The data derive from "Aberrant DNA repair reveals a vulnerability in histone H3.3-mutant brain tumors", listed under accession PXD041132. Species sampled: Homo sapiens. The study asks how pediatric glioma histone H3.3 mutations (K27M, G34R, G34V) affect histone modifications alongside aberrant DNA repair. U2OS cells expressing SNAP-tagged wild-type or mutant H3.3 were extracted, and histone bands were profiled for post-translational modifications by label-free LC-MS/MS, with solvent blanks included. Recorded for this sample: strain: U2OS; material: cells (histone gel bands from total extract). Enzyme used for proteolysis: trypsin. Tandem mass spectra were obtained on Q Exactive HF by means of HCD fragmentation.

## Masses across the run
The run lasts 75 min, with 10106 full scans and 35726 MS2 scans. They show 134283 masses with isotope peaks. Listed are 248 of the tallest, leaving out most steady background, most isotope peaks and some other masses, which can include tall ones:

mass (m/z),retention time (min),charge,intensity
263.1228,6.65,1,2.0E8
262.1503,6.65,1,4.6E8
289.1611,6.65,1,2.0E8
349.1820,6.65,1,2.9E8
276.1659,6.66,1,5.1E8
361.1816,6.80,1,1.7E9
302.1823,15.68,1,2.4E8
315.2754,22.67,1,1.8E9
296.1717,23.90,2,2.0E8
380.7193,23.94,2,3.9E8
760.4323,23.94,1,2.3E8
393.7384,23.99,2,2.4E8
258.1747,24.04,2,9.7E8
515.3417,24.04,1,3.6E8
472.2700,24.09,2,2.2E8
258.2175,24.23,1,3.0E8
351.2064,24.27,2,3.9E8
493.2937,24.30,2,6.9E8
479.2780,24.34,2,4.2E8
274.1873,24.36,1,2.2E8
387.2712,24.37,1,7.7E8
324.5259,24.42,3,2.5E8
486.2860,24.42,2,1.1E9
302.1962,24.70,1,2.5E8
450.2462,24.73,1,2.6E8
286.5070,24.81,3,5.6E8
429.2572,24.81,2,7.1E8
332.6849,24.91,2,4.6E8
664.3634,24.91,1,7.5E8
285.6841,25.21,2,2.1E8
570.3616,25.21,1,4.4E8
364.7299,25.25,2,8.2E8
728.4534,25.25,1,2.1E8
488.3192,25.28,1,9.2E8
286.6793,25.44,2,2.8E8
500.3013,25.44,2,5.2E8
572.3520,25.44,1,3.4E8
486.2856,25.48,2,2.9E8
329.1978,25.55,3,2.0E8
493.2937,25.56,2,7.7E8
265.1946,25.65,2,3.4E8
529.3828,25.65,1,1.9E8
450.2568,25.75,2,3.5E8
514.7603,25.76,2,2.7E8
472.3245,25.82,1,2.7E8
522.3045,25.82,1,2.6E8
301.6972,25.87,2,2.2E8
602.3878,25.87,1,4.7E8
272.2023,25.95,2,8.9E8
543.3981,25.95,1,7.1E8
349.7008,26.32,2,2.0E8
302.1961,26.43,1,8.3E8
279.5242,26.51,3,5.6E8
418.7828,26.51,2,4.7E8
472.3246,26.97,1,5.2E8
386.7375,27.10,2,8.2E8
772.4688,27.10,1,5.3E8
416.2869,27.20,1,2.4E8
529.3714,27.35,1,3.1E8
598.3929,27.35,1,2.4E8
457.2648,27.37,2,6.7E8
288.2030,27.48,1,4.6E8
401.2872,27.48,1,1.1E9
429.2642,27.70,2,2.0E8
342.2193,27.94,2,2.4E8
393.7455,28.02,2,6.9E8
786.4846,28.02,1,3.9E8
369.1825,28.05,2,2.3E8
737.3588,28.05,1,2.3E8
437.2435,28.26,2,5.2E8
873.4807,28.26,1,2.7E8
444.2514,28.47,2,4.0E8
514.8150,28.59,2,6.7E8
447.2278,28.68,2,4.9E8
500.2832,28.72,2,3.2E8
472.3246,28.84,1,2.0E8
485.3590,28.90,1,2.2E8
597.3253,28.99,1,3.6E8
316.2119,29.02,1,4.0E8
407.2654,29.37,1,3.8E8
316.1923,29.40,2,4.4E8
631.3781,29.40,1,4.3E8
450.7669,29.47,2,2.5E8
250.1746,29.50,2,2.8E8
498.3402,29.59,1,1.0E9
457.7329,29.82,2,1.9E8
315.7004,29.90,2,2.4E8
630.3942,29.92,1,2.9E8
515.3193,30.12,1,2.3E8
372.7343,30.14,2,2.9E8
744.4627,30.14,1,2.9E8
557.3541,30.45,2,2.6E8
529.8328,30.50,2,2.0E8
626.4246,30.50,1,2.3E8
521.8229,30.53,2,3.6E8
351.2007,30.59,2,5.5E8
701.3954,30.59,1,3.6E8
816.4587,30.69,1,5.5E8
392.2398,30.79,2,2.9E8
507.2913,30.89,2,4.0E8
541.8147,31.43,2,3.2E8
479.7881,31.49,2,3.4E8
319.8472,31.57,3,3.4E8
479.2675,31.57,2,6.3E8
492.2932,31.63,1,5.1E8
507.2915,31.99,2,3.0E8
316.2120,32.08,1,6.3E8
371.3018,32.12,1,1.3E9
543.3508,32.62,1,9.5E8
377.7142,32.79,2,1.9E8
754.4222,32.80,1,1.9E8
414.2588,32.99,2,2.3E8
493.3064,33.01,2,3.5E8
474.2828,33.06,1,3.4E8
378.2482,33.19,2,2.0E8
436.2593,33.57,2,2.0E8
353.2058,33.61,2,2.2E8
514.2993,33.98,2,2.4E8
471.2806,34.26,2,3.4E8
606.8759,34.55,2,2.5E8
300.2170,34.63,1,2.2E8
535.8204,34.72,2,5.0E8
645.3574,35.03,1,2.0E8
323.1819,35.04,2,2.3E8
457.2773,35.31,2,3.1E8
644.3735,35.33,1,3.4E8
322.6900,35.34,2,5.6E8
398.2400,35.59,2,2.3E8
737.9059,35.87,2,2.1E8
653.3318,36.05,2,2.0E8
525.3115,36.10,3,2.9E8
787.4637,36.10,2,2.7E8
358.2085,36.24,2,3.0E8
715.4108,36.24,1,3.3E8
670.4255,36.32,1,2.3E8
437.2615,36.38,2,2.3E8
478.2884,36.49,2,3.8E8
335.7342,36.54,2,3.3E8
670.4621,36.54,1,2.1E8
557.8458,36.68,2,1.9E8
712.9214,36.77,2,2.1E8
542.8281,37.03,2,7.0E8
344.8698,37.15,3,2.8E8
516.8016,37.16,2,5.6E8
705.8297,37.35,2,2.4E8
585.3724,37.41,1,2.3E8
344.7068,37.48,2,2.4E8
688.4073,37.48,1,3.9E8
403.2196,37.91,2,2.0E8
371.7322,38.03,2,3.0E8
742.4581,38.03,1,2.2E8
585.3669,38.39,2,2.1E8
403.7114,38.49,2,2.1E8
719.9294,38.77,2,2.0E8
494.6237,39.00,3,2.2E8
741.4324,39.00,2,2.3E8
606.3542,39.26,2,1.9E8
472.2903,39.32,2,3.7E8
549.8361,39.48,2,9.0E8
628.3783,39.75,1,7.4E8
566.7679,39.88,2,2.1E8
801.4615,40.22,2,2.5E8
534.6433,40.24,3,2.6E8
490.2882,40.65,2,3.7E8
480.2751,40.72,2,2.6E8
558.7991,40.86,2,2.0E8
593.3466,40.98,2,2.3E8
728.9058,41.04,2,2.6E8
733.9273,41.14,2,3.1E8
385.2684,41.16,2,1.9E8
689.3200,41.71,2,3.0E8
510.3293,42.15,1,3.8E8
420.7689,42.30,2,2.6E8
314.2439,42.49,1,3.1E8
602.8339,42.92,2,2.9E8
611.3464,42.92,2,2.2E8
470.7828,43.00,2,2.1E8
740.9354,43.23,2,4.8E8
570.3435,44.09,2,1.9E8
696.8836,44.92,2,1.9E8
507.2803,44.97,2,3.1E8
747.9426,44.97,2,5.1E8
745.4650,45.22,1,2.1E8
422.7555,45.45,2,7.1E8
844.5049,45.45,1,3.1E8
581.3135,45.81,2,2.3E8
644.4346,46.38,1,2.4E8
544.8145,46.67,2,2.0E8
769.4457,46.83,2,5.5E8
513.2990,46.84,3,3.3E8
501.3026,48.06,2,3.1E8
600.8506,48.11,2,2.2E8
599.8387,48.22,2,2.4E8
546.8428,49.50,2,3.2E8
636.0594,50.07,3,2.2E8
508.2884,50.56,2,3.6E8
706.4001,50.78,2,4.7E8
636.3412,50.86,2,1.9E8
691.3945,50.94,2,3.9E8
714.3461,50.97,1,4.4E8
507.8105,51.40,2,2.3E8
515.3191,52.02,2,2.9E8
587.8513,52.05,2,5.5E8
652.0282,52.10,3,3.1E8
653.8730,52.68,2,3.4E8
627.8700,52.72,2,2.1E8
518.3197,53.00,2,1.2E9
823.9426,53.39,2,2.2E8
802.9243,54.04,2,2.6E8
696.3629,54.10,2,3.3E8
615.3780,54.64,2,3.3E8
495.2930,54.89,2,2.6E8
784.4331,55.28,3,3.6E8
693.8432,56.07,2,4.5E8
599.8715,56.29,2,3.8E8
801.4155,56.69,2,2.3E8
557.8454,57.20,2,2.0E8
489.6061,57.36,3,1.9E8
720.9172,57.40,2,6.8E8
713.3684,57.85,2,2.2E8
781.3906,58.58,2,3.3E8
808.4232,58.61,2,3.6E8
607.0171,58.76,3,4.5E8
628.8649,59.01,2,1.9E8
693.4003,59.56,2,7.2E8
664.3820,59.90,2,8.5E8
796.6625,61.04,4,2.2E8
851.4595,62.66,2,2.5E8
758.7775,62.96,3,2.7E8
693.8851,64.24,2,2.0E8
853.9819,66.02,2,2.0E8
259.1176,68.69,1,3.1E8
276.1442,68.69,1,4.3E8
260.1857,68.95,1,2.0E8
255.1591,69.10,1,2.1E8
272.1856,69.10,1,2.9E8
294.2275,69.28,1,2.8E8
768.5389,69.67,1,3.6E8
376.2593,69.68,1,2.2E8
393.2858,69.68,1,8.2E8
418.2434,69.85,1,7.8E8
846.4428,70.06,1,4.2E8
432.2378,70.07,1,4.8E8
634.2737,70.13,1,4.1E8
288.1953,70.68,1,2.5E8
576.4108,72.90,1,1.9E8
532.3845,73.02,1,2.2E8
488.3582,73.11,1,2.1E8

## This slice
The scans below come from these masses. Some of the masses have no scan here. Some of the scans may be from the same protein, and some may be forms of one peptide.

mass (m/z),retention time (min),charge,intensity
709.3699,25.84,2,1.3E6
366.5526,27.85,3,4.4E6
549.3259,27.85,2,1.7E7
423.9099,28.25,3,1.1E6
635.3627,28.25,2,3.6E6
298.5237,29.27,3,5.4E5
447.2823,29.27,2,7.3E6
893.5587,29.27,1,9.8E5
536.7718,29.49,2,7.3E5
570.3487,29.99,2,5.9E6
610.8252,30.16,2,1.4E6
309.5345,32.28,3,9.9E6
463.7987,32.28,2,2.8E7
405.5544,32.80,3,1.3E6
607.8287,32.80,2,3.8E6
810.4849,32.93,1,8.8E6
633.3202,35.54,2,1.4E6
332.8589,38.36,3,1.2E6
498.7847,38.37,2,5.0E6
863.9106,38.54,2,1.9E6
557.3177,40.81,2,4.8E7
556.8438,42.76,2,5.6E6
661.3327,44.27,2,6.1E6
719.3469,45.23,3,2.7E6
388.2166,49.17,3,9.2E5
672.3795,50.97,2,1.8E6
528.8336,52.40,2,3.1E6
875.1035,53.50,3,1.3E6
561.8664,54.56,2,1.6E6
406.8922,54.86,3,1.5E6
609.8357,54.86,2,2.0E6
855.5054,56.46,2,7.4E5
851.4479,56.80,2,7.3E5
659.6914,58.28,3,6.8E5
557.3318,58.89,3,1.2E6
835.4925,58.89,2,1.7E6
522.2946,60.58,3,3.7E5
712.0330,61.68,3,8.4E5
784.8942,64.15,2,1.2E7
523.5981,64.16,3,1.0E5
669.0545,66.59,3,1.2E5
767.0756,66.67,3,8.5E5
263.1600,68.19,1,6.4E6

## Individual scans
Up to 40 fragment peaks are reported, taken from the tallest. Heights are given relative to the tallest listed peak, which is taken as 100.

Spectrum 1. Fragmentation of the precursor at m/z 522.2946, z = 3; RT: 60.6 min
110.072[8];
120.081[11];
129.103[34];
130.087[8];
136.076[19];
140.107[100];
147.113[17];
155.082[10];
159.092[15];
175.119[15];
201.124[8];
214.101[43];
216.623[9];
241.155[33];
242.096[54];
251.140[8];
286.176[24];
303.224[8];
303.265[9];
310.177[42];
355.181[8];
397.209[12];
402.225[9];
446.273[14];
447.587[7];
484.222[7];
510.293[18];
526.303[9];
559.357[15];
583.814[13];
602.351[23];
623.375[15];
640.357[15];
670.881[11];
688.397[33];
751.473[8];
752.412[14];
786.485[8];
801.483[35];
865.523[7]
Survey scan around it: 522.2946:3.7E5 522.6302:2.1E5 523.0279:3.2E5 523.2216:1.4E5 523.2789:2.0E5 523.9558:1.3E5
Peak labels: y1-H2O 129.103, y1-NH3 130.087, Imm-Y 136.076, y1 147.113, Imm-W 159.092, b2 286.176, y2 310.177, y3 397.209, y4 510.293, y8^2 526.303, y9^2 583.814, y5 623.375, y10^2 640.357, y6 751.473, y7 865.523
Peptide matches:
#1 TK[+56.0262]IDWNKILSYK [90%]
Protein: F-actin-capping protein subunit alpha-1 (CAPZA1, P52907) (or a close relative)

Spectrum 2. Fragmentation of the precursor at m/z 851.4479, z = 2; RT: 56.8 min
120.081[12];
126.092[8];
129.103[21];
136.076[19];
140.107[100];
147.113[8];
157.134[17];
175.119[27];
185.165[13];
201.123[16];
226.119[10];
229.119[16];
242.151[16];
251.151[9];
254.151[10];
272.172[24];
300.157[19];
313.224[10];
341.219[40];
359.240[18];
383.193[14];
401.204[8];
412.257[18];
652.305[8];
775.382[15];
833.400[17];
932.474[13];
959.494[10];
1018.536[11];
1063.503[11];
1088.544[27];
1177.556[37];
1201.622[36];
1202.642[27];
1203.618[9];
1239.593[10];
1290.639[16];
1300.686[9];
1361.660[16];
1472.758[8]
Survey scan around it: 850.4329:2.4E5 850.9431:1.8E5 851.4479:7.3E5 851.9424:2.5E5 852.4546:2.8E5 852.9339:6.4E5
Peak labels: y1 175.119, a2 201.123, b2 229.119, y2 272.172, b3 300.157, b4-H2O 383.193, b4 401.204, y6 775.382, y7 959.494, y8 1088.544, y9 1201.622, y10 1300.686, y12 1472.758
Peptide matches:
#1 VEATVIEK[+56.0262]TESWPR picked at isotope +1 [90%]
Protein: Large ribosomal subunit protein bL21m (MRPL21, Q7Z2W9)

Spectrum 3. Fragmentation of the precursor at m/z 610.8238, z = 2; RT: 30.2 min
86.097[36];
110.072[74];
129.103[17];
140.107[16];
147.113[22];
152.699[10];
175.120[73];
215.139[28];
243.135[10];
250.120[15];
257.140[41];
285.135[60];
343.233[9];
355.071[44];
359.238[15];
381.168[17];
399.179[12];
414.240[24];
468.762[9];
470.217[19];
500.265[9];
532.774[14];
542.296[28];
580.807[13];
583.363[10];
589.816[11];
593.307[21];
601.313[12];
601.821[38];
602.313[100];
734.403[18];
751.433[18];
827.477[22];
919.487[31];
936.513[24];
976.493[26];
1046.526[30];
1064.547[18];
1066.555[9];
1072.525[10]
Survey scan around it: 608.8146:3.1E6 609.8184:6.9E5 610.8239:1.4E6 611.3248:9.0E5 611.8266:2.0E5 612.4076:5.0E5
Peak labels: Imm-H 110.072, y1 175.120, a2 257.140, b2 285.135, b3-H2O 381.168, b3 399.179, y8^2 468.762, b4 470.217, y9^2 542.296, precursor-H2O^2 601.821, precursor-NH3^2 602.313, y6-NH3 734.403, y6 751.433, y8-NH3 919.487, y8 936.513, b9 1046.526, y9-NH3 1066.555
Peptide matches:
#1 HFNAPSHVRR [99%]
Protein: Ribosomal protein uL24-like (RPL26L1, Q9UNX3)

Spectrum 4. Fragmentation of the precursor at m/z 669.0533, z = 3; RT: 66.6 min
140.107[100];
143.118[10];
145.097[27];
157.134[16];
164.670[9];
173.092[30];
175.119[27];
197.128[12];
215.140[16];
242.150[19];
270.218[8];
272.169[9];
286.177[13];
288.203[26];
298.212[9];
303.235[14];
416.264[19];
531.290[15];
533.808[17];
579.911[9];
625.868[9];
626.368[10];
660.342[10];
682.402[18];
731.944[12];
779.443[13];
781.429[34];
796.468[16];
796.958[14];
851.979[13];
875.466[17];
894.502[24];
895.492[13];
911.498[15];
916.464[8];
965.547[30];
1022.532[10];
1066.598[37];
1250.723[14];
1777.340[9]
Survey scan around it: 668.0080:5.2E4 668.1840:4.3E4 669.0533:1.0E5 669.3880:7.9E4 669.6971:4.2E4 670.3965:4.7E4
Peak labels: a2 145.097, b2 173.092, y1 175.119, internal LQ 242.150, internal LK[+56.0262]-CO 270.218, b3 286.177, internal LK[+56.0262] 298.212, y4 416.264, y5 531.290, y10^2 533.808, y11^2 625.868, y11^2 iso1 626.368, y12^2 682.402, y13^2 731.944, y7 781.429, y14^2 796.468, y15-NH3^2 851.979, y8 894.502, y9 965.547, y10 1066.598, y11 1250.723
Peptide matches:
#1 TALQEVLK[+56.0262]TALIHDGLAR [90%]
Protein: Small ribosomal subunit protein eS12 (RPS12, P25398)

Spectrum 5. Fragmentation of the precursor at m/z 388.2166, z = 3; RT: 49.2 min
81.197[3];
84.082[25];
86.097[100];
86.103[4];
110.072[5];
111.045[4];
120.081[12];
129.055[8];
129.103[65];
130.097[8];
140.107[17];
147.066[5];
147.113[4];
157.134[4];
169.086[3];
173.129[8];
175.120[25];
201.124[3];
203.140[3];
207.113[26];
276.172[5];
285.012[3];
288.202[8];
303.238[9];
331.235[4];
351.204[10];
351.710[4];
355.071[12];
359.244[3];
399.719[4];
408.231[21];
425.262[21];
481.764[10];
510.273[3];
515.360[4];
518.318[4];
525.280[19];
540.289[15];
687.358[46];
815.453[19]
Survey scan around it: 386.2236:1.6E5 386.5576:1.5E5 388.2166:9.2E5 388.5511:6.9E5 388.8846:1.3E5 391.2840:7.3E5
Peak labels: Imm-K-NH3 84.082, Imm-L/I 86.097, Imm-H 110.072, Imm-F 120.081, a2 173.129, y1 175.120, b2 201.124, internal FK 276.172, y2 288.202, y6-NH3^2 399.719, y6^2 408.231, y3 425.262, y7^2 481.764, internal SFKF 510.273, y8^2 525.280, y4 540.289, y5 687.358, y6 815.453
Peptide matches:
#1 ISFKFDHLR [99%]
Protein: F-actin-capping protein subunit alpha-1 (CAPZA1, P52907)

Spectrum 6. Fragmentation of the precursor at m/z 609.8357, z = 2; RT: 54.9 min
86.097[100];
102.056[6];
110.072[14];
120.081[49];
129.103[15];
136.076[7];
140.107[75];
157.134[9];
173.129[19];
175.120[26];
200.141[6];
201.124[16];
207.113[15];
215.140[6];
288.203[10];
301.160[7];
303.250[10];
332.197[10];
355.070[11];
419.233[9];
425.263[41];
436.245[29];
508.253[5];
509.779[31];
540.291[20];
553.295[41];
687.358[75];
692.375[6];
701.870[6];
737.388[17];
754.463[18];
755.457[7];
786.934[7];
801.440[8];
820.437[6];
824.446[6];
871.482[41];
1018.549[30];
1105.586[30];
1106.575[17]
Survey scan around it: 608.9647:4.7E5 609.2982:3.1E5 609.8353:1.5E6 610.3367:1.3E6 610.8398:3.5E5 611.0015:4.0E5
Against scan 5, this peptide measures about 56.03 Da heavier. The peaks in common include that scan's b2, y1, y2, y3, y4 and y5. Moved by the same mass, divided by the ion's charge: that scan's y6 to 871.482, y6^2 to 436.245, y7^2 to 509.779, y8^2 to 553.295.
Peak labels: Imm-L/I 86.097, Imm-H 110.072, Imm-F 120.081, a2 173.129, y1 175.120, b2 201.124, y2 288.203, internal FK[+56.0262] 332.197, internal SFK[+56.0262] 419.233, y3 425.263, y6^2 436.245, y7^2 509.779, y4 540.291, y8^2 553.295, y5 687.358, y6 871.482, y7 1018.549, y8 1105.586
Peptide matches:
#1 ISFK[+56.0262]FDHLR [90%]
Protein: F-actin-capping protein subunit alpha-1 (CAPZA1, P52907)

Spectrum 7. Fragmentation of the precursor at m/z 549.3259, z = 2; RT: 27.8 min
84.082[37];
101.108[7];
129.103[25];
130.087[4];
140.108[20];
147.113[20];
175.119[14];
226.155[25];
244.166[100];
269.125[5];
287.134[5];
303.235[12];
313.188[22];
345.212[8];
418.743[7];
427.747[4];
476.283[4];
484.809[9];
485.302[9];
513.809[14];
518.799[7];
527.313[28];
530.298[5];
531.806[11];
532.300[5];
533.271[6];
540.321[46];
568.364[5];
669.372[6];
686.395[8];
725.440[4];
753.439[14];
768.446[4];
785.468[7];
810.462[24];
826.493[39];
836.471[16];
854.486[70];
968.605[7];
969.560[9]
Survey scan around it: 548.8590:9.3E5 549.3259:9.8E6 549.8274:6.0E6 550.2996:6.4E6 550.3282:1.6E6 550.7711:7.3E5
Peak labels: Imm-K-NH3 84.082, Imm-K 101.108, y1-H2O 129.103, y1-NH3 130.087, y1 147.113, y2-H2O 226.155, y2 244.166, internal GQT-H2O 269.125, internal GQT 287.134, b3 313.188, y3 345.212, b8-H2O^2 418.743, b8^2 427.747, y8^2 485.302, y9^2 513.809, y5 530.298, precursor-H2O^2 540.321, b5 568.364, y6-NH3 669.372, y6 686.395, a7 725.440, b7 753.439, y7-NH3 768.446, y7 785.468, a8 826.493, b8-H2O 836.471, b8 854.486
Peptide matches:
#1 AGK[+56.0262]VRGQTPK [90%]
Protein: Ubiquitin-like FUBI-ribosomal protein eS30 fusion protein (FAU, P62861)

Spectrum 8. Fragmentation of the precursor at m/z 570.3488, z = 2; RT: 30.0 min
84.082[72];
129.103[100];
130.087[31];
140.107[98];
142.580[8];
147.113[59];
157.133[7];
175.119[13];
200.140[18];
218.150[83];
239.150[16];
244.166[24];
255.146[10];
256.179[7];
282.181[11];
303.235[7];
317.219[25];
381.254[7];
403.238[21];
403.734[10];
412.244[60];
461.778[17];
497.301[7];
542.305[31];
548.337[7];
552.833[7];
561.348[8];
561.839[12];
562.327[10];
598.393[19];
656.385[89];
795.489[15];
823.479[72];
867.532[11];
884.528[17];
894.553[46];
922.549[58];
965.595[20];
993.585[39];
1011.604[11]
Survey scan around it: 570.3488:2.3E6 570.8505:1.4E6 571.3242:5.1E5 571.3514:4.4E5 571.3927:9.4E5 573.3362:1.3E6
Peak labels: Imm-K-NH3 84.082, y1-H2O 129.103, y1-NH3 130.087, y1 147.113, y2-H2O 200.140, y2 218.150, b2-NH3 239.150, b2 256.179, internal PK[+56.0262] 282.181, y3 317.219, b7-H2O^2 403.238, b7-NH3^2 403.734, b7^2 412.244, b8^2 461.778, b9^2 497.301, b5 542.305, precursor-H2O^2 561.348, precursor-NH3^2 561.839, y5 598.393, a7 795.489, b7 823.479, y8 884.528, a8 894.553, b8 922.549, a9 965.595, b9 993.585
Peptide matches:
#1 VRGQTPK[+56.0262]VAK [90%]
Protein: Ubiquitin-like FUBI-ribosomal protein eS30 fusion protein (FAU, P62861)

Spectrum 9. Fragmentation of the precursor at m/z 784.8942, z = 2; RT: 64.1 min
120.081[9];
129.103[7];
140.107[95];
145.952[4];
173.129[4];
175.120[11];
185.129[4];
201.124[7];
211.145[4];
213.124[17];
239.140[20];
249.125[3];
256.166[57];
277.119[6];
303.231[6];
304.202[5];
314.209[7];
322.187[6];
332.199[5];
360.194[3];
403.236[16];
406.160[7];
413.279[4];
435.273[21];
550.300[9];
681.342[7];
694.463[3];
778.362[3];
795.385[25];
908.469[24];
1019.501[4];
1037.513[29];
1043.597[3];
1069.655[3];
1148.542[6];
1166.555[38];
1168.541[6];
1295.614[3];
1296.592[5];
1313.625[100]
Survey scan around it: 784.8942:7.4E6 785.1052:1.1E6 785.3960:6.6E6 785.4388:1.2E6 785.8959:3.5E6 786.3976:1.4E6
Peak labels: Imm-F 120.081, y1 175.120, b2-NH3 239.140, internal FE-CO 249.125, b2 256.166, internal FE 277.119, internal K[+56.0262]F-CO 304.202, y2 322.187, internal K[+56.0262]F 332.199, b3 403.236, internal FEE 406.160, y3 435.273, y4 550.300, y5 681.342, y6-NH3 778.362, y6 795.385, y7 908.469, y8 1037.513, y9-H2O 1148.542, y9 1166.555, y10-H2O 1295.614, y10-NH3 1296.592, y10 1313.625
Peptide matches:
#1 AK[+56.0262]FEELNMDLFR [90%]
Protein: Endoplasmic reticulum chaperone BiP (HSPA5, P11021)

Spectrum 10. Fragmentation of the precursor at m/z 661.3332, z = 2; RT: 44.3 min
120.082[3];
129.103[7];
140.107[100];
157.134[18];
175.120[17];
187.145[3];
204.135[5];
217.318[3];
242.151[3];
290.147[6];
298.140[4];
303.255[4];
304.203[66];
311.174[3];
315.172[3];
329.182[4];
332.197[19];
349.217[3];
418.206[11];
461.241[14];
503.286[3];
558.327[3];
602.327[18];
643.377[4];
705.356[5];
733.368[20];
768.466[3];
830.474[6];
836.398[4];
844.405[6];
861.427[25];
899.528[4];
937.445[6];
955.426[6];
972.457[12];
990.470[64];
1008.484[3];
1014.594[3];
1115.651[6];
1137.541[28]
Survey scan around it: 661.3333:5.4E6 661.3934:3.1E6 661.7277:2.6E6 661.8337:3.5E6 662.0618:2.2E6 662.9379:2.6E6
Peak labels: Imm-F 120.082, a1 157.134, y1 175.120, y2 290.147, a2 304.203, b2-NH3 315.172, b2 332.197, y3 418.206, b3 461.241, y4 602.327, y5 733.368, y6-NH3 844.405, y6 861.427, y7-H2O 972.457, y7 990.470, y8 1137.541
Peptide matches:
#1 K[+56.0262]FEQMK[+56.0262]QDR [90%]
Protein: Polyadenylate-binding protein 1 (PABPC1, P11940)

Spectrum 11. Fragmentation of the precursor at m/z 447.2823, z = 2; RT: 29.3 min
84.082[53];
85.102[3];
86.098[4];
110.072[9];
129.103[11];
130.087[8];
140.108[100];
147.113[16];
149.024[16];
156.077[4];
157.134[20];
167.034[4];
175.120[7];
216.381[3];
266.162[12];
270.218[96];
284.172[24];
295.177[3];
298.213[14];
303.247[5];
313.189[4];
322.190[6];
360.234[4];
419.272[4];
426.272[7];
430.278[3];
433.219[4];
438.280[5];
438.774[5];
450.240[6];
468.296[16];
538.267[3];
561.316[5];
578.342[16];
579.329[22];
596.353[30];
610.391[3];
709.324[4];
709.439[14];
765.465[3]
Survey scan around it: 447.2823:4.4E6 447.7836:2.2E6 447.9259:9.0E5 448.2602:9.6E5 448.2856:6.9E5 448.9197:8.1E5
Peak labels: Imm-K-NH3 84.082, Imm-L/I 86.098, Imm-H 110.072, y1-H2O 129.103, y1-NH3 130.087, y1 147.113, a1 157.134, y2-H2O 266.162, a2 270.218, y2 284.172, b2 298.213, internal LQA 313.189, internal ALH 322.190, b3 426.272, precursor-H2O^2 438.280, precursor-NH3^2 438.774, y4 468.296, y5-NH3 579.329, y5 596.353, b5 610.391, y6 709.439
Peptide matches:
#1 K[+56.0262]LQALHK [90%]
Protein: Regulator of G-protein signaling 22 (RGS22, Q8NE09)

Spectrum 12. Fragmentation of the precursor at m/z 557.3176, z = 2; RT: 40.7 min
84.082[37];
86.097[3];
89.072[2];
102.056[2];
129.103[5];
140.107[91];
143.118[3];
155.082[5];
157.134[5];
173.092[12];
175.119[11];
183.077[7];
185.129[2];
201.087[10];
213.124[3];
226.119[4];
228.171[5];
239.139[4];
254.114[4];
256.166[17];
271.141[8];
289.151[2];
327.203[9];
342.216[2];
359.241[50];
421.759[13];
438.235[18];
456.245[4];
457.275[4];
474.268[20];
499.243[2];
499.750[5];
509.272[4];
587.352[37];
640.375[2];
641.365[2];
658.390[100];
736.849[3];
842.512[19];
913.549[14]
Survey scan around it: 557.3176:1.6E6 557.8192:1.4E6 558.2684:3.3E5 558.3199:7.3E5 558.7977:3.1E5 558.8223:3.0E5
Peak labels: Imm-L/I 86.097, a1 102.056, internal AL-CO 157.134, a2 173.092, y1 175.119, b2-H2O 183.077, internal AL 185.129, b2 201.087, internal AK[+56.0262]-CO 228.171, b3-H2O 254.114, internal AK[+56.0262] 256.166, internal AAK[+56.0262] 327.203, y2-NH3 342.216, y2 359.241, y6^2 421.759, b4-H2O 438.235, b4 456.245, y7^2 457.275, y3 474.268, b5-H2O 509.272, y4 587.352, y5-NH3 641.365, y5 658.390, y6 842.512, y7 913.549
Peptide matches:
#1 EAAK[+56.0262]ALDK[+56.0262]R [90%]
Protein: Small ribosomal subunit protein eS12 (RPS12, P25398)

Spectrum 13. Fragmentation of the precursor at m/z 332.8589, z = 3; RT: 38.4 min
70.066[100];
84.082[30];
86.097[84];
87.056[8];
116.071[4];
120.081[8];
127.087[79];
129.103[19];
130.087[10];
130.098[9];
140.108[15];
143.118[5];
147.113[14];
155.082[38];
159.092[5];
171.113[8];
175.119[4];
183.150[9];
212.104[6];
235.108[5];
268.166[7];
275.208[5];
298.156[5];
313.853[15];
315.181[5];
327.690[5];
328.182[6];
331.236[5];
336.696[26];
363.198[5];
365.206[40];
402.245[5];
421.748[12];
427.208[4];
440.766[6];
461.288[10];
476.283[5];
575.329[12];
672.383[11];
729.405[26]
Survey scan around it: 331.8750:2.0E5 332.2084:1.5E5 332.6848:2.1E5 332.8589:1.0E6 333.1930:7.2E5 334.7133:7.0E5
Peak labels: Imm-P 70.066, Imm-K-NH3 84.082, Imm-L/I 86.097, Imm-N 87.056, a2 127.087, y1-H2O 129.103, y1-NH3 130.087, internal LG-CO 143.118, y1 147.113, b2 155.082, Imm-W 159.092, internal LG 171.113, internal PN 212.104, b3 268.166, y2 275.208, y8^3 313.853, internal WK 315.181, y5-NH3^2 328.182, y5^2 336.696, y6^2 365.206, y7^2 421.748, y3 461.288, y4 575.329, y5 672.383, y6 729.405
Peptide matches:
#1 GPLGPNWKK [99%]
Protein: Phosphatidylinositol transfer protein beta isoform (PITPNB, P48739)

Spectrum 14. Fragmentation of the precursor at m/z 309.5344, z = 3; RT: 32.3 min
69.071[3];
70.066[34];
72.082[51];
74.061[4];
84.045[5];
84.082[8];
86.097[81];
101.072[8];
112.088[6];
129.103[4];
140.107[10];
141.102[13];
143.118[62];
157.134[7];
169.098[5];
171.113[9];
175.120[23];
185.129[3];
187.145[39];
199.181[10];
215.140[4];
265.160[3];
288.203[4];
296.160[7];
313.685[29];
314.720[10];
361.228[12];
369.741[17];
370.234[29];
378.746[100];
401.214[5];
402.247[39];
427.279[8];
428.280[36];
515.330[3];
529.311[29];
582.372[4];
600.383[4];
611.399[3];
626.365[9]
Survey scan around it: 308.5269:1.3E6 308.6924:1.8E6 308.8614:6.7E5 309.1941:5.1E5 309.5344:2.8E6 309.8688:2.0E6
Peak labels: Imm-V 72.082, Imm-Q-NH3 84.045, Imm-L/I 86.097, Imm-Q 101.072, Imm-R-NH3 112.088, a2 143.118, b2 171.113, y1 175.120, y4^2 314.720, y5-NH3^2 370.234, y5^2 378.746, y3-NH3 427.279, y6^2 428.280, internal QK[+56.0262]LR 582.372, y4-NH3 611.399
Peptide matches:
#1 AVQK[+56.0262]LRR [90%]
Protein: Endoplasmic reticulum chaperone BiP (HSPA5, P11021)

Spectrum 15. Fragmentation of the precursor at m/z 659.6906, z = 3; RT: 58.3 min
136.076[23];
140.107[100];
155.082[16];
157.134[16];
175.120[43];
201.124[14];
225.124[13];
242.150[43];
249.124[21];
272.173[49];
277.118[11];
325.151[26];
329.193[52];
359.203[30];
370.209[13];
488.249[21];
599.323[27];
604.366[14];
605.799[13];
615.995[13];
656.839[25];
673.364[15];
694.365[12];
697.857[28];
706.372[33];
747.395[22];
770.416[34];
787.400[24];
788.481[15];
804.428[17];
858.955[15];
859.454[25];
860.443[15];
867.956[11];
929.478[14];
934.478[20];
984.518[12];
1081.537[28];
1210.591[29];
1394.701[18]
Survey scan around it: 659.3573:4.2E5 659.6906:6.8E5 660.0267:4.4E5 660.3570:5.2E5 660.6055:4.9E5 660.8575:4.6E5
Peak labels: y1 175.120, b2-NH3 225.124, b2 242.150, internal EF-CO 249.124, internal EF 277.118, y3 359.203, b3 370.209, y4 488.249, y5-NH3 599.323, y10^2 605.799, y6 673.364, y11^2 697.857, y12^2 747.395, y7 787.400, y14-H2O^2 858.955, y14-NH3^2 859.454, y14^2 867.956, y8 934.478, y9 1081.537, y10 1210.591, y11 1394.701
Peptide matches:
#1 IQQLVK[+56.0262]EFFNGKEPSR picked at isotope +1 [90%]
Protein: Endoplasmic reticulum chaperone BiP (HSPA5, P11021)

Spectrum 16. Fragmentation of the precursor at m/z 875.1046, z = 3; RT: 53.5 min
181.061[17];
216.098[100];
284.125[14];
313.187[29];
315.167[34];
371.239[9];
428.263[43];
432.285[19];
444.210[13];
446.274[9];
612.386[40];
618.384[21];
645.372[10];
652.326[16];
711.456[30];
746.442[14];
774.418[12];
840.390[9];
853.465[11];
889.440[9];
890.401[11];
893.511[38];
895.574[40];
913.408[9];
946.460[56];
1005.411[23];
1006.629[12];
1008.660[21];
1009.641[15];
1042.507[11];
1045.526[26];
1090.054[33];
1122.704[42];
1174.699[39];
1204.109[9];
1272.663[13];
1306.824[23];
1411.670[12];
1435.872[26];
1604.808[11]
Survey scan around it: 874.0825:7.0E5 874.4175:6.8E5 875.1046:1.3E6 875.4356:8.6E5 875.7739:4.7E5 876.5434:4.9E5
Peak labels: b2 216.098, internal PAD 284.125, b3 315.167, y3 432.285, b4 444.210, y5 618.384, y6 746.442, y7 893.511, y19^2 1090.054, y21^2 1204.109, y14 1604.808
Peptide matches:
#1 SQVEPADYKADEDPALFQSVK[+56.0262]TK picked at isotope +1 [40%]
#2 none of these [60%]
Protein: Phosphatidylinositol transfer protein beta isoform (PITPNB, P48739), if the peptide is right

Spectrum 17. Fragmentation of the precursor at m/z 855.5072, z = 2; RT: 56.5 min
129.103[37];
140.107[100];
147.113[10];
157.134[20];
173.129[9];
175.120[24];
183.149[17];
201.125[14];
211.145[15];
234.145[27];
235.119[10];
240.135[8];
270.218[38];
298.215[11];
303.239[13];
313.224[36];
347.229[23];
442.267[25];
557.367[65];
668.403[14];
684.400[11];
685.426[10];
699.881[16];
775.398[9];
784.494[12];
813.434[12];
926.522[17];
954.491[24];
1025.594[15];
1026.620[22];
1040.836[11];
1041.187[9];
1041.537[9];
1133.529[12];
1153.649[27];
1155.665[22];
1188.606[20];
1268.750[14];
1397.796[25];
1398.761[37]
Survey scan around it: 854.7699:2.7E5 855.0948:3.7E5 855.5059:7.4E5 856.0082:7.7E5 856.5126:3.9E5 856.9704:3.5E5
Peak labels: y1-H2O 129.103, y1 147.113, a1 157.134, internal IS-CO 173.129, internal PI-CO 183.149, internal IS 201.125, internal PI 211.145, y2 234.145, b2 313.224, y3 347.229, b3 442.267, y5 557.367, y6-NH3 668.403, b5 684.400, y6 685.426, y7 784.494, b6 813.434, b7 926.522, b8 1025.594, y9 1026.620, b9 1153.649, y10 1155.665, y11 1268.750, y12 1397.796
Peptide matches:
#1 K[+56.0262]KELEEIVQPIISK [45%]
#2 KK[+56.0262]ELEEIVQPIISK [45%]
Protein: Endoplasmic reticulum chaperone BiP (HSPA5, P11021)

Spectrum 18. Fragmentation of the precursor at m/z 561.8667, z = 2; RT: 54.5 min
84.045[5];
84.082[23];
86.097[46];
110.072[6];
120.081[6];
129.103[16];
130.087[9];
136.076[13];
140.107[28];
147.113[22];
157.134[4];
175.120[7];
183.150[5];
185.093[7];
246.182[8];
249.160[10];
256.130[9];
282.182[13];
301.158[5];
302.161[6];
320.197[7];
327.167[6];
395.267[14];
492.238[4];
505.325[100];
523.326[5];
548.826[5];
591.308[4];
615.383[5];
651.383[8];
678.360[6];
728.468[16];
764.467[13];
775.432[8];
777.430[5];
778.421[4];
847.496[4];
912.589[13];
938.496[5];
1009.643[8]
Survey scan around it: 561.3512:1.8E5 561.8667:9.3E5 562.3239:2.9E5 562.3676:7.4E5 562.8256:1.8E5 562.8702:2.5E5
Peak labels: Imm-Q-NH3 84.045, Imm-K-NH3 84.082, Imm-L/I 86.097, y1-H2O 129.103, y1-NH3 130.087, y1 147.113, a2 183.150, y2 246.182, internal PK[+56.0262] 282.182, b3 395.267, y8^2 505.325, internal PK[+56.0262]IQ 523.326, y5 615.383, internal PK[+56.0262]IQQ 651.383, y6 728.468, b6 764.467, y7 912.589, y8 1009.643
Peptide matches:
#1 IPK[+56.0262]IQQLVK [90%]
Protein: Endoplasmic reticulum chaperone BiP (HSPA5, P11021)

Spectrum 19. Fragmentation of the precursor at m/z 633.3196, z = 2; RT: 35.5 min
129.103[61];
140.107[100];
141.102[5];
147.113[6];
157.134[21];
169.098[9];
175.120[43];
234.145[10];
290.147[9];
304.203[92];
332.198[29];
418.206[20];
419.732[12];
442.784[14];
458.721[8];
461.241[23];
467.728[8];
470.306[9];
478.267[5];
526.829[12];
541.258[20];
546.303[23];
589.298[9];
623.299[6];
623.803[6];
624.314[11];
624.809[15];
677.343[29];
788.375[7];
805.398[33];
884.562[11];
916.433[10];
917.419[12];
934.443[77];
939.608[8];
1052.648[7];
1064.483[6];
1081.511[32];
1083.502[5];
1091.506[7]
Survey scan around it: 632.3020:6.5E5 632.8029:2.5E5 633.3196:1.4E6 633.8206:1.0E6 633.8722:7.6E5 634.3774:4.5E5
Against scan 10, this peptide measures about 56.03 Da lighter. Shared peaks include scan 10's b2, b3, y1, y2 and y3. Moved by the same mass: that scan's y4 to 546.303, y5 to 677.343, y6 to 805.398, y7 to 934.443, y8 to 1081.511.
Peak labels: a1 157.134, y1 175.120, y2 290.147, a2 304.203, b2 332.198, y3 418.206, y7-H2O^2 458.721, b3 461.241, y7^2 467.728, y8^2 541.258, y4 546.303, b4 589.298, precursor-H2O^2 624.314, precursor-NH3^2 624.809, y5 677.343, y6-NH3 788.375, y6 805.398, y7-H2O 916.433, y7-NH3 917.419, y7 934.443, y8-NH3 1064.483, y8 1081.511
Peptide matches:
#1 K[+56.0262]FEQMKQDR [85%]
#2 [+56.0262]-KFEQMKQDR [5%]
Protein: Polyadenylate-binding protein 1 (PABPC1, P11940)

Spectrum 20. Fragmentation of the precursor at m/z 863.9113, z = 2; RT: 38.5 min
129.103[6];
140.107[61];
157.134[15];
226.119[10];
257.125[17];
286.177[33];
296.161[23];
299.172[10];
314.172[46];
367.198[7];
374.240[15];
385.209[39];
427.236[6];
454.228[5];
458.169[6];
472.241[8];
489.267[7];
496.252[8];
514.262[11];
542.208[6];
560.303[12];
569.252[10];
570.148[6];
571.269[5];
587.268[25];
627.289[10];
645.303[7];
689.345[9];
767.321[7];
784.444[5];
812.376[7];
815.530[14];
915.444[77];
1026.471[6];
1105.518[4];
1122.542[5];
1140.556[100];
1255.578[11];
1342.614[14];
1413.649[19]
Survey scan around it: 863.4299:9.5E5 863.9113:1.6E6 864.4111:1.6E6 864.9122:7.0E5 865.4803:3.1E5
Peak labels: y1-H2O 129.103, a1 157.134, internal PQ 226.119, a2 286.177, b2-H2O 296.161, b2 314.172, b3-H2O 367.198, y4 374.240, b3 385.209, b4-H2O 454.228, b4 472.241, y5 489.267, internal PEEAD 542.208, y6 560.303, b5-H2O 569.252, b5 587.268, y7 689.345, b7 812.376, y9 915.444, y10-NH3 1026.471, y11-H2O 1122.542, y11 1140.556, y12 1255.578, y13 1342.614, y14 1413.649
Peptide matches:
#1 K[+56.0262]EASDPQPEEADGGLK [85%]
#2 none of these [15%]
Protein: F-actin-capping protein subunit alpha-1 (CAPZA1, P52907)

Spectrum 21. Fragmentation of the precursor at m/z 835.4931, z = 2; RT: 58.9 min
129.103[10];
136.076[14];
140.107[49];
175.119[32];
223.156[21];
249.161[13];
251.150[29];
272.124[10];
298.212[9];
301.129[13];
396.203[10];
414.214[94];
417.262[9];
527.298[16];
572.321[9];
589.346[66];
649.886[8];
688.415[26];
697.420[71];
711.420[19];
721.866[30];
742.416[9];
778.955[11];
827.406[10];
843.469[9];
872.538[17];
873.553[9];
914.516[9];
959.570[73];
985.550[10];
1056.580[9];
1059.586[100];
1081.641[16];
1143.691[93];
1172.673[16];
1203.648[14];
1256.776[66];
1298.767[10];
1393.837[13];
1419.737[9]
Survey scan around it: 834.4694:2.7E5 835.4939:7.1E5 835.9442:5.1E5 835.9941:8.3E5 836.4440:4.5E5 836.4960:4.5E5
Peak labels: Imm-Y 136.076, y1 175.119, internal HL-CO 223.156, a2 249.161, internal HL 251.150, internal LK[+56.0262] 298.212, internal YH 301.129, b3-H2O 396.203, b3 414.214, b4 527.298, y5-NH3 572.321, y5 589.346, y6 688.415, y11^2 697.420, b5 711.420, y12^2 778.955, y7 872.538, y8 959.570, b8 1081.641, y9 1143.691, y10 1256.776, y11 1393.837
Peptide matches:
#1 IYHLK[+56.0262]SK[+56.0262]VPAFVR [90%]
Protein: Phosphatidylinositol transfer protein beta isoform (PITPNB, P48739)

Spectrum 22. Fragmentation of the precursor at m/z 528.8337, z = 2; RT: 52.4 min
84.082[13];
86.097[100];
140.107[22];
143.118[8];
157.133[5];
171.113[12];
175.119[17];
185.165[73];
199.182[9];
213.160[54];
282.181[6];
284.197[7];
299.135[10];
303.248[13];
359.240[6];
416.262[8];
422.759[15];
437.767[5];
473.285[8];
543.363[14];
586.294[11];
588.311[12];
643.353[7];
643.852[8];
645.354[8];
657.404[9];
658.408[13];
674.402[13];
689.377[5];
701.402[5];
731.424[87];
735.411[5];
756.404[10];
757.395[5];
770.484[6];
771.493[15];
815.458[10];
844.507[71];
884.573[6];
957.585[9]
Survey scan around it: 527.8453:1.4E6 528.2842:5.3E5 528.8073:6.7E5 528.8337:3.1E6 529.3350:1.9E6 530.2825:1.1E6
Peak labels: Imm-L/I 86.097, internal LG-CO 143.118, internal LG 171.113, y1 175.119, a2 185.165, b2 213.160, internal LLG 284.197, y2 359.240, y6^2 422.759, y3 543.363, y4 674.402, y5 731.424, y6 844.507, y7 957.585
Peptide matches:
#1 VLLGMK[+56.0262]K[+56.0262]R [90%]
Protein: Oxidized purine nucleoside triphosphate hydrolase (NUDT1, P36639)

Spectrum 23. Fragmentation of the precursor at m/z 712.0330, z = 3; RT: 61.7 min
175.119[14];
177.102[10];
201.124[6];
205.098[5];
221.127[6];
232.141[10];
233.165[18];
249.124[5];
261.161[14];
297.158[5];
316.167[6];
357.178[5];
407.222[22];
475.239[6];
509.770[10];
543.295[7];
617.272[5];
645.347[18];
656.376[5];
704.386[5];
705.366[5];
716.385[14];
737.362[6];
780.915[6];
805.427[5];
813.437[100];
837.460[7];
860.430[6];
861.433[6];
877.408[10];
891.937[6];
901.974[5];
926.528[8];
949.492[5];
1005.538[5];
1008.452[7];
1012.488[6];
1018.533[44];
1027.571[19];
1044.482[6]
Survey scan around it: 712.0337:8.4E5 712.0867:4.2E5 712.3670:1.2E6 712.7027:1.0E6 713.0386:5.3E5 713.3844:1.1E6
Peak labels: y1 175.119, internal VT 201.124, a2 233.165, b2 261.161, internal K[+56.0262]GD 357.178, y7^2 407.222, y3 475.239, y5 645.347, b5 705.366, y6 716.385, y7 813.437, b7 877.408, y8 926.528, b8 1008.452, y9 1027.571
Peptide matches:
#1 IFMEK[+56.0262]GDMVTLPAGIYHR [70%]
#2 none of these [30%]
Protein: Acireductone dioxygenase (ADI1, Q9BV57), if the peptide is right

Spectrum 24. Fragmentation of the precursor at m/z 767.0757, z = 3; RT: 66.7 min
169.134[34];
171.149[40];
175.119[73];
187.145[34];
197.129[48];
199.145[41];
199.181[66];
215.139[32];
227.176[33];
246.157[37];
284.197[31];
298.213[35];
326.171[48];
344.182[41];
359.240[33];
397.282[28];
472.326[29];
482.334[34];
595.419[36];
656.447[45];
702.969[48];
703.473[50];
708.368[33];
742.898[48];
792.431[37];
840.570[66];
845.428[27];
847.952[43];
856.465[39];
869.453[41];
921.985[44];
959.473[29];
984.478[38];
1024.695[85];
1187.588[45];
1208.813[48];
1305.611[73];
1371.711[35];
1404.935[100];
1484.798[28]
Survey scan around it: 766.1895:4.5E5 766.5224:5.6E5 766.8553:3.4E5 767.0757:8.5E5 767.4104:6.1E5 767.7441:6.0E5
Peak labels: y1 175.119, a2 187.145, b2-H2O 197.129, b2 215.139, b3 344.182, internal VLK[+56.0262] 397.282, y5 708.368, y11^2 742.898, y12^2 792.431, y6 845.428, y13-NH3^2 847.952, y13^2 856.465, y14^2 921.985, y7 959.473, y9 1187.588, y10 1371.711, y11 1484.798
Peptide matches:
#1 ITELMQVLK[+56.0262]DLNHGK[+56.0262]YER [90%]
Protein: ATP-binding cassette sub-family D member 3 (ABCD3, P28288)

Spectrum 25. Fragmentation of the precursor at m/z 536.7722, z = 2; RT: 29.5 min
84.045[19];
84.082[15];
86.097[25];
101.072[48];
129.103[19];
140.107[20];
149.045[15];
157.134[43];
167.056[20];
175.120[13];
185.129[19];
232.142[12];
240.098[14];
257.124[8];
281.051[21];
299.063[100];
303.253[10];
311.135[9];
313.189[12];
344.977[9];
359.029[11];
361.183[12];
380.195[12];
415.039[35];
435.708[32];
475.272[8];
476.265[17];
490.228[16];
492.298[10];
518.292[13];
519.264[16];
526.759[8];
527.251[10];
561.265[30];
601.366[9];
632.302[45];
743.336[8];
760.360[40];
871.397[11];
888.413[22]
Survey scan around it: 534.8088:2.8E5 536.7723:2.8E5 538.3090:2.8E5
Peak labels: Imm-E-H2O 84.045, Imm-L/I 86.097, Imm-Q 101.072, a2 157.134, y1 175.120, b2 185.129, y2 232.142, internal QQ 257.124, b3 313.189, y3 361.183, y8-H2O^2 435.708, y4 490.228, y5 561.265, y6 632.302, y7-NH3 743.336, y7 760.360, y8-NH3 871.397, y8 888.413
Peptide matches:
#1 ALQQAAEEGR [99%]
Protein: Necdin (NDN, Q99608)

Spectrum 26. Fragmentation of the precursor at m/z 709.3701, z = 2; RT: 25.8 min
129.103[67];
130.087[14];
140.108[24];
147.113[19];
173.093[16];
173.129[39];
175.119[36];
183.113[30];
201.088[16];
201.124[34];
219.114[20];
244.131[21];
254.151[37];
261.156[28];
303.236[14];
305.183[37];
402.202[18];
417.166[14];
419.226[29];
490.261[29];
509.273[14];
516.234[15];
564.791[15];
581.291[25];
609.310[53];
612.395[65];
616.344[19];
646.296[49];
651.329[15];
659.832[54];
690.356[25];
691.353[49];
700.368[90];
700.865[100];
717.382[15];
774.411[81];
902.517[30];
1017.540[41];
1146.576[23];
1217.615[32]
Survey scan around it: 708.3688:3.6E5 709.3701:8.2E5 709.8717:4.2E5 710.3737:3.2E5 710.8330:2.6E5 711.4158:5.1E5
Peak labels: y1-H2O 129.103, y1-NH3 130.087, y1 147.113, internal TA 173.093, a2 173.129, b2-H2O 183.113, internal AE 201.088, b2 201.124, y2-NH3 244.131, b3-H2O 254.151, y2 261.156, internal DKGT 402.202, internal TAED 417.166, y9^2 509.273, b5 516.234, y10-H2O^2 564.791, y11^2 609.310, y5 616.344, y12-NH3^2 651.329, y12^2 659.832, precursor-H2O^2 700.368, precursor-NH3^2 700.865, y6 717.382, y7 774.411, y8 902.517, y9 1017.540, y10 1146.576, y11 1217.615
Peptide matches:
#1 VTAEDKGTGNK[+56.0262]NK [85%]
#2 none of these [15%]
Protein: Endoplasmic reticulum chaperone BiP (HSPA5, P11021)

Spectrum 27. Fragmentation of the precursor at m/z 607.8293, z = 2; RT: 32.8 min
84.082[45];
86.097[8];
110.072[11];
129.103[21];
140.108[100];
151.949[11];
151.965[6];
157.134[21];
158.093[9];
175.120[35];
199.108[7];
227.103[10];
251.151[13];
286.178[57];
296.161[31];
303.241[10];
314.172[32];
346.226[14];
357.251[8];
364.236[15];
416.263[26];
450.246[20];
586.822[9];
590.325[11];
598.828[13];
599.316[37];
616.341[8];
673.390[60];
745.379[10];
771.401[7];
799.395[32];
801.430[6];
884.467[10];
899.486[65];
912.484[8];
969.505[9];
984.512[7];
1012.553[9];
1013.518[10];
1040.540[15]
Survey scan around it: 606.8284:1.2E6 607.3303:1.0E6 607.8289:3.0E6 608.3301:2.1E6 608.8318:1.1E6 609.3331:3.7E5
Peak labels: Imm-L/I 86.097, a1 157.134, y1-NH3 158.093, y1 175.120, a2 286.178, b2-H2O 296.161, b2 314.172, y4 416.263, precursor-H2O^2 598.828, b4 599.316, y6 616.341, y7 745.379, a6 771.401, b6 799.395, y8-NH3 884.467, b7 912.484, b8 969.505, b9 1040.540
Peptide matches:
#1 K[+56.0262]EREAELGAR [85%]
#2 none of these [15%]
Protein: Polyadenylate-binding protein 1 (PABPC1, P11940) (or a close relative)

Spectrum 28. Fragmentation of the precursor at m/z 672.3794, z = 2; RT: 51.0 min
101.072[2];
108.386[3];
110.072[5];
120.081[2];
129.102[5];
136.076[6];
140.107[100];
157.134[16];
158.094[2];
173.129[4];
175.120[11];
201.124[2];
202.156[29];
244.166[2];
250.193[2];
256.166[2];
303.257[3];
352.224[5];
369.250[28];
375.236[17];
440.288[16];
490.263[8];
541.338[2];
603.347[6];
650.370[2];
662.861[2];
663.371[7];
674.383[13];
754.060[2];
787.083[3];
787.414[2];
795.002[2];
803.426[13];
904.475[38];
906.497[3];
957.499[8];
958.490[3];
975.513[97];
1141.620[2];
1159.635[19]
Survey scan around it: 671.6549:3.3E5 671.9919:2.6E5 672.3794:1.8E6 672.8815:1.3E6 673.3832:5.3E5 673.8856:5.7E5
Peak labels: a1 157.134, y1-NH3 158.094, internal SL-CO 173.129, y1 175.120, internal SL 201.124, internal K[+56.0262]A 256.166, b2-NH3 352.224, b2 369.250, y3 375.236, b3 440.288, y4 490.263, b4 541.338, y5 603.347, precursor-H2O^2 663.371, y6 674.383, y7 803.426, y8 904.475, y9-H2O 957.499, y9-NH3 958.490, y9 975.513, y10-H2O 1141.620, y10 1159.635
Peptide matches:
#1 K[+56.0262]K[+56.0262]ATEAIDSLR [90%]
Protein: F-box only protein 28 (FBXO28, Q9NVF7)

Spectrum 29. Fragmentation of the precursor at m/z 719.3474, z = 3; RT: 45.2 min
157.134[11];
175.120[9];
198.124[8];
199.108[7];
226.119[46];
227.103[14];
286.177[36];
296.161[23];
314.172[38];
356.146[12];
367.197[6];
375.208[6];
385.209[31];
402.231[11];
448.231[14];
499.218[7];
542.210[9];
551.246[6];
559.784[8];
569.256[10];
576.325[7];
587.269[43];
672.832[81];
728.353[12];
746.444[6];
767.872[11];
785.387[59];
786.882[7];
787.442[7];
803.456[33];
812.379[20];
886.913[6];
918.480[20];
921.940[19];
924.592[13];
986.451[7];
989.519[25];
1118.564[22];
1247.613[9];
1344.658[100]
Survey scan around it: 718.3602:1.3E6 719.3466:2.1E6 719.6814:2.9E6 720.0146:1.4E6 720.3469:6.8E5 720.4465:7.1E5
Compared with scan 20, the neutral mass is about 429.21 Da heavier. Recurring here: that scan's b2, b3, b5 and b7. Shifted by that mass: that scan's y4 to 803.456 (y7 here), y5 to 918.480 (y8 here), y6 to 989.519 (y9 here), y7 to 1118.564 (y10 here), y9 to 1344.658 (y12 here).
Peak labels: a1 157.134, y1 175.120, internal PQ-CO 198.124, internal PE-CO 199.108, internal PQ 226.119, internal PE 227.103, a2 286.177, b2-H2O 296.161, b2 314.172, internal PEE 356.146, b3-H2O 367.197, b3 385.209, y7^2 402.231, y3 448.231, internal PEEAD 542.210, y10^2 559.784, b5-H2O 569.256, y4 576.325, b5 587.269, y12^2 672.832, y13-NH3^2 728.353, y14^2 785.387, y7 803.456, b7 812.379, y8 918.480, y17^2 921.940, y18^2 986.451, y9 989.519, y10 1118.564, y11 1247.613, y12 1344.658
Peptide matches:
#1 [+56.0262]-KEASDPQPEEADGGLKSWR [70%]
#2 K[+56.0262]EASDPQPEEADGGLKSWR [20%]
Protein: F-actin-capping protein subunit alpha-1 (CAPZA1, P52907)

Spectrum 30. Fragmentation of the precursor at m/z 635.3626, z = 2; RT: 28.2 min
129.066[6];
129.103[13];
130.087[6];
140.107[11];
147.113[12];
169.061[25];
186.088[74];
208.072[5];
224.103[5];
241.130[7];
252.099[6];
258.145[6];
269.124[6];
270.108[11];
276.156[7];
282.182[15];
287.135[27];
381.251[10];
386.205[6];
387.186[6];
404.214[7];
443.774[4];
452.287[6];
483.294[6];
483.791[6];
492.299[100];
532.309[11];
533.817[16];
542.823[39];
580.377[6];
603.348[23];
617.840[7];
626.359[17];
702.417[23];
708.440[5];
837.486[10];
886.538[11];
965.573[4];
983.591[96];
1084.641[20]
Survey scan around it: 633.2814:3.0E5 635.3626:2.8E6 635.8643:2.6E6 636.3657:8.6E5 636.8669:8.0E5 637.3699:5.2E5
Peak labels: y1-H2O 129.103, y1-NH3 130.087, y1 147.113, b2-NH3 169.061, b2 186.088, y2-H2O 258.145, b3-H2O 269.124, b3-NH3 270.108, y2 276.156, internal PK[+56.0262] 282.182, b3 287.135, internal PK[+56.0262]V 381.251, y3-H2O 386.205, y3-NH3 387.186, y3 404.214, y7^2 443.774, internal PK[+56.0262]VA 452.287, y8-H2O^2 483.294, y8-H2O^2 iso1 483.791, y8^2 492.299, y4 532.309, y9-H2O^2 533.817, y9^2 542.823, y5 603.348, precursor-H2O^2 626.359, y6 702.417, internal PK[+56.0262]VAKQ 708.440, y7 886.538, y8-H2O 965.573, y8 983.591, y9 1084.641
Peptide matches:
#1 GQTPK[+56.0262]VAKQEK [90%]
Protein: Ubiquitin-like FUBI-ribosomal protein eS30 fusion protein (FAU, P62861)

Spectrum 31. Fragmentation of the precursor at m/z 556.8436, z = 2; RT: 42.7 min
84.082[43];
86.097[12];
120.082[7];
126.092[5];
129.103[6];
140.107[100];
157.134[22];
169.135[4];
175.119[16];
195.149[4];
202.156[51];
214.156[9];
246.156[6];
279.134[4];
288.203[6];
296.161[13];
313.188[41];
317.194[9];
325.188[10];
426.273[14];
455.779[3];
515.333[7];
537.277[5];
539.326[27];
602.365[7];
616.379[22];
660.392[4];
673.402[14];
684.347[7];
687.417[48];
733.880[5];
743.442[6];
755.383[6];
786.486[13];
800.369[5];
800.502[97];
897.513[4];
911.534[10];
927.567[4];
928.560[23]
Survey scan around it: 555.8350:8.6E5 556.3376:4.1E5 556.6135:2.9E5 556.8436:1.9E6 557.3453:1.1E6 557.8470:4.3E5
Peak labels: Imm-K-NH3 84.082, Imm-L/I 86.097, y1-H2O 129.103, a2 157.134, b3-NH3 296.161, b3 313.188, b4 426.273, y7-H2O^2 455.779, y4 616.379, y5 687.417, y6 800.502, y7-NH3 911.534, y7 928.560
Peptide matches:
#1 LAQIAEK[+56.0262]RK [30%]
#2 none of these [70%]

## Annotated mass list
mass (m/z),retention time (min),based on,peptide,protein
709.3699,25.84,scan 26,VTAEDKGTGNK[+56.0262]NK,HSPA5
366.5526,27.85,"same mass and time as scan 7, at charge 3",AGK[+56.0262]VRGQTPK,FAU
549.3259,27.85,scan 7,AGK[+56.0262]VRGQTPK,FAU
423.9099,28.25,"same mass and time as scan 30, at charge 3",GQTPK[+56.0262]VAKQEK,FAU
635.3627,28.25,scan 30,GQTPK[+56.0262]VAKQEK,FAU
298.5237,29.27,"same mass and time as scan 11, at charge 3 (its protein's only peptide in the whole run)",K[+56.0262]LQALHK,RGS22 (rests on one peptide)
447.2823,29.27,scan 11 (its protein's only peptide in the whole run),K[+56.0262]LQALHK,RGS22 (rests on one peptide)
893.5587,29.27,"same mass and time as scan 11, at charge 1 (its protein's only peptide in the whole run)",K[+56.0262]LQALHK,RGS22 (rests on one peptide)
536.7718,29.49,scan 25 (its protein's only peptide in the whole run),ALQQAAEEGR,NDN (rests on one peptide)
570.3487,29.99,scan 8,VRGQTPK[+56.0262]VAK,FAU
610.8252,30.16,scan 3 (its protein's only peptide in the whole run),HFNAPSHVRR,RPL26L1 (rests on one peptide)
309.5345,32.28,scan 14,AVQK[+56.0262]LRR,HSPA5
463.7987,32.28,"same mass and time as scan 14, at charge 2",AVQK[+56.0262]LRR,HSPA5
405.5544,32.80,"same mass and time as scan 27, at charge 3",K[+56.0262]EREAELGAR,PABPC1 (or a close relative)
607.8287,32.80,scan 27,K[+56.0262]EREAELGAR,PABPC1 (or a close relative)
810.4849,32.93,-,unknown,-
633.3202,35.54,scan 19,K[+56.0262]FEQMKQDR (site uncertain),PABPC1
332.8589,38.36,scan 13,GPLGPNWKK,PITPNB
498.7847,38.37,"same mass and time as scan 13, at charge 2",GPLGPNWKK,PITPNB
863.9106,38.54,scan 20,K[+56.0262]EASDPQPEEADGGLK,CAPZA1
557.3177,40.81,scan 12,EAAK[+56.0262]ALDK[+56.0262]R,RPS12
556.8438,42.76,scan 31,LAQIAEK[+56.0262]RK (only a guess),-
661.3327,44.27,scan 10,K[+56.0262]FEQMK[+56.0262]QDR,PABPC1
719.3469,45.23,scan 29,[+56.0262]-KEASDPQPEEADGGLKSWR (site uncertain),CAPZA1
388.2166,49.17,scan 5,ISFKFDHLR,CAPZA1
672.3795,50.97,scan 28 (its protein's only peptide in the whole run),K[+56.0262]K[+56.0262]ATEAIDSLR,FBXO28 (rests on one peptide)
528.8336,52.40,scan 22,VLLGMK[+56.0262]K[+56.0262]R,NUDT1
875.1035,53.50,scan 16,SQVEPADYKADEDPALFQSVK[+56.0262]TK picked at isotope +1 (only a guess),"PITPNB, if the peptide is right"
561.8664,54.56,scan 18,IPK[+56.0262]IQQLVK,HSPA5
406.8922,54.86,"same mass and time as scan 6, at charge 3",ISFK[+56.0262]FDHLR,CAPZA1
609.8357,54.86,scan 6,ISFK[+56.0262]FDHLR,CAPZA1
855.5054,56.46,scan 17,K[+56.0262]KELEEIVQPIISK (site uncertain),HSPA5
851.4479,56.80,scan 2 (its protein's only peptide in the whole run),VEATVIEK[+56.0262]TESWPR picked at isotope +1,MRPL21 (rests on one peptide)
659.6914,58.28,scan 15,IQQLVK[+56.0262]EFFNGKEPSR picked at isotope +1,HSPA5
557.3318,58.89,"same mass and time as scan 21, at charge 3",IYHLK[+56.0262]SK[+56.0262]VPAFVR,PITPNB
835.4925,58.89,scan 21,IYHLK[+56.0262]SK[+56.0262]VPAFVR,PITPNB
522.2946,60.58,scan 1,TK[+56.0262]IDWNKILSYK,CAPZA1 (or a close relative)
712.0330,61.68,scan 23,IFMEK[+56.0262]GDMVTLPAGIYHR (uncertain),"ADI1, if the peptide is right"
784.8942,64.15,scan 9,AK[+56.0262]FEELNMDLFR,HSPA5
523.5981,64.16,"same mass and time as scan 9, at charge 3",AK[+56.0262]FEELNMDLFR,HSPA5
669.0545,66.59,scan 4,TALQEVLK[+56.0262]TALIHDGLAR,RPS12
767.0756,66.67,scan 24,ITELMQVLK[+56.0262]DLNHGK[+56.0262]YER,ABCD3
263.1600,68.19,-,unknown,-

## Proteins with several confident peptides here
- Scans 1, 5, 6, 20 and 29: 4 peptides of F-actin-capping protein subunit alpha-1 (CAPZA1, P52907). These scans cover residues 94-121 and 267-278 of its 286 residues. 1 of the peptides could also come from a close relative.
- Scans 4 and 12: 2 peptides of Small ribosomal subunit protein eS12 (RPS12, P25398). These scans cover residues 16-33 and 37-45 of its 132 residues.
- Scans 7, 8 and 30: 3 peptides of Ubiquitin-like FUBI-ribosomal protein eS30 fusion protein (FAU, P62861). These scans cover residues 83-98 of its 133 residues.
- Scans 9, 14, 15, 17, 18 and 26: 6 peptides of Endoplasmic reticulum chaperone BiP (HSPA5, P11021). These scans cover residues 284-290, 325-336, 368-386, 511-523 and 620-633 of its 654 residues.
- Scans 10, 19 and 27: 2 peptides of Polyadenylate-binding protein 1 (PABPC1, P11940). These scans cover residues 177-186 and 279-287 of its 636 residues. 1 of the peptides could also come from a close relative.
- Scans 13 and 21: 2 peptides of Phosphatidylinositol transfer protein beta isoform (PITPNB, P48739). These scans cover residues 61-73 and 171-179 of its 271 residues. Scan 16 may belong here too.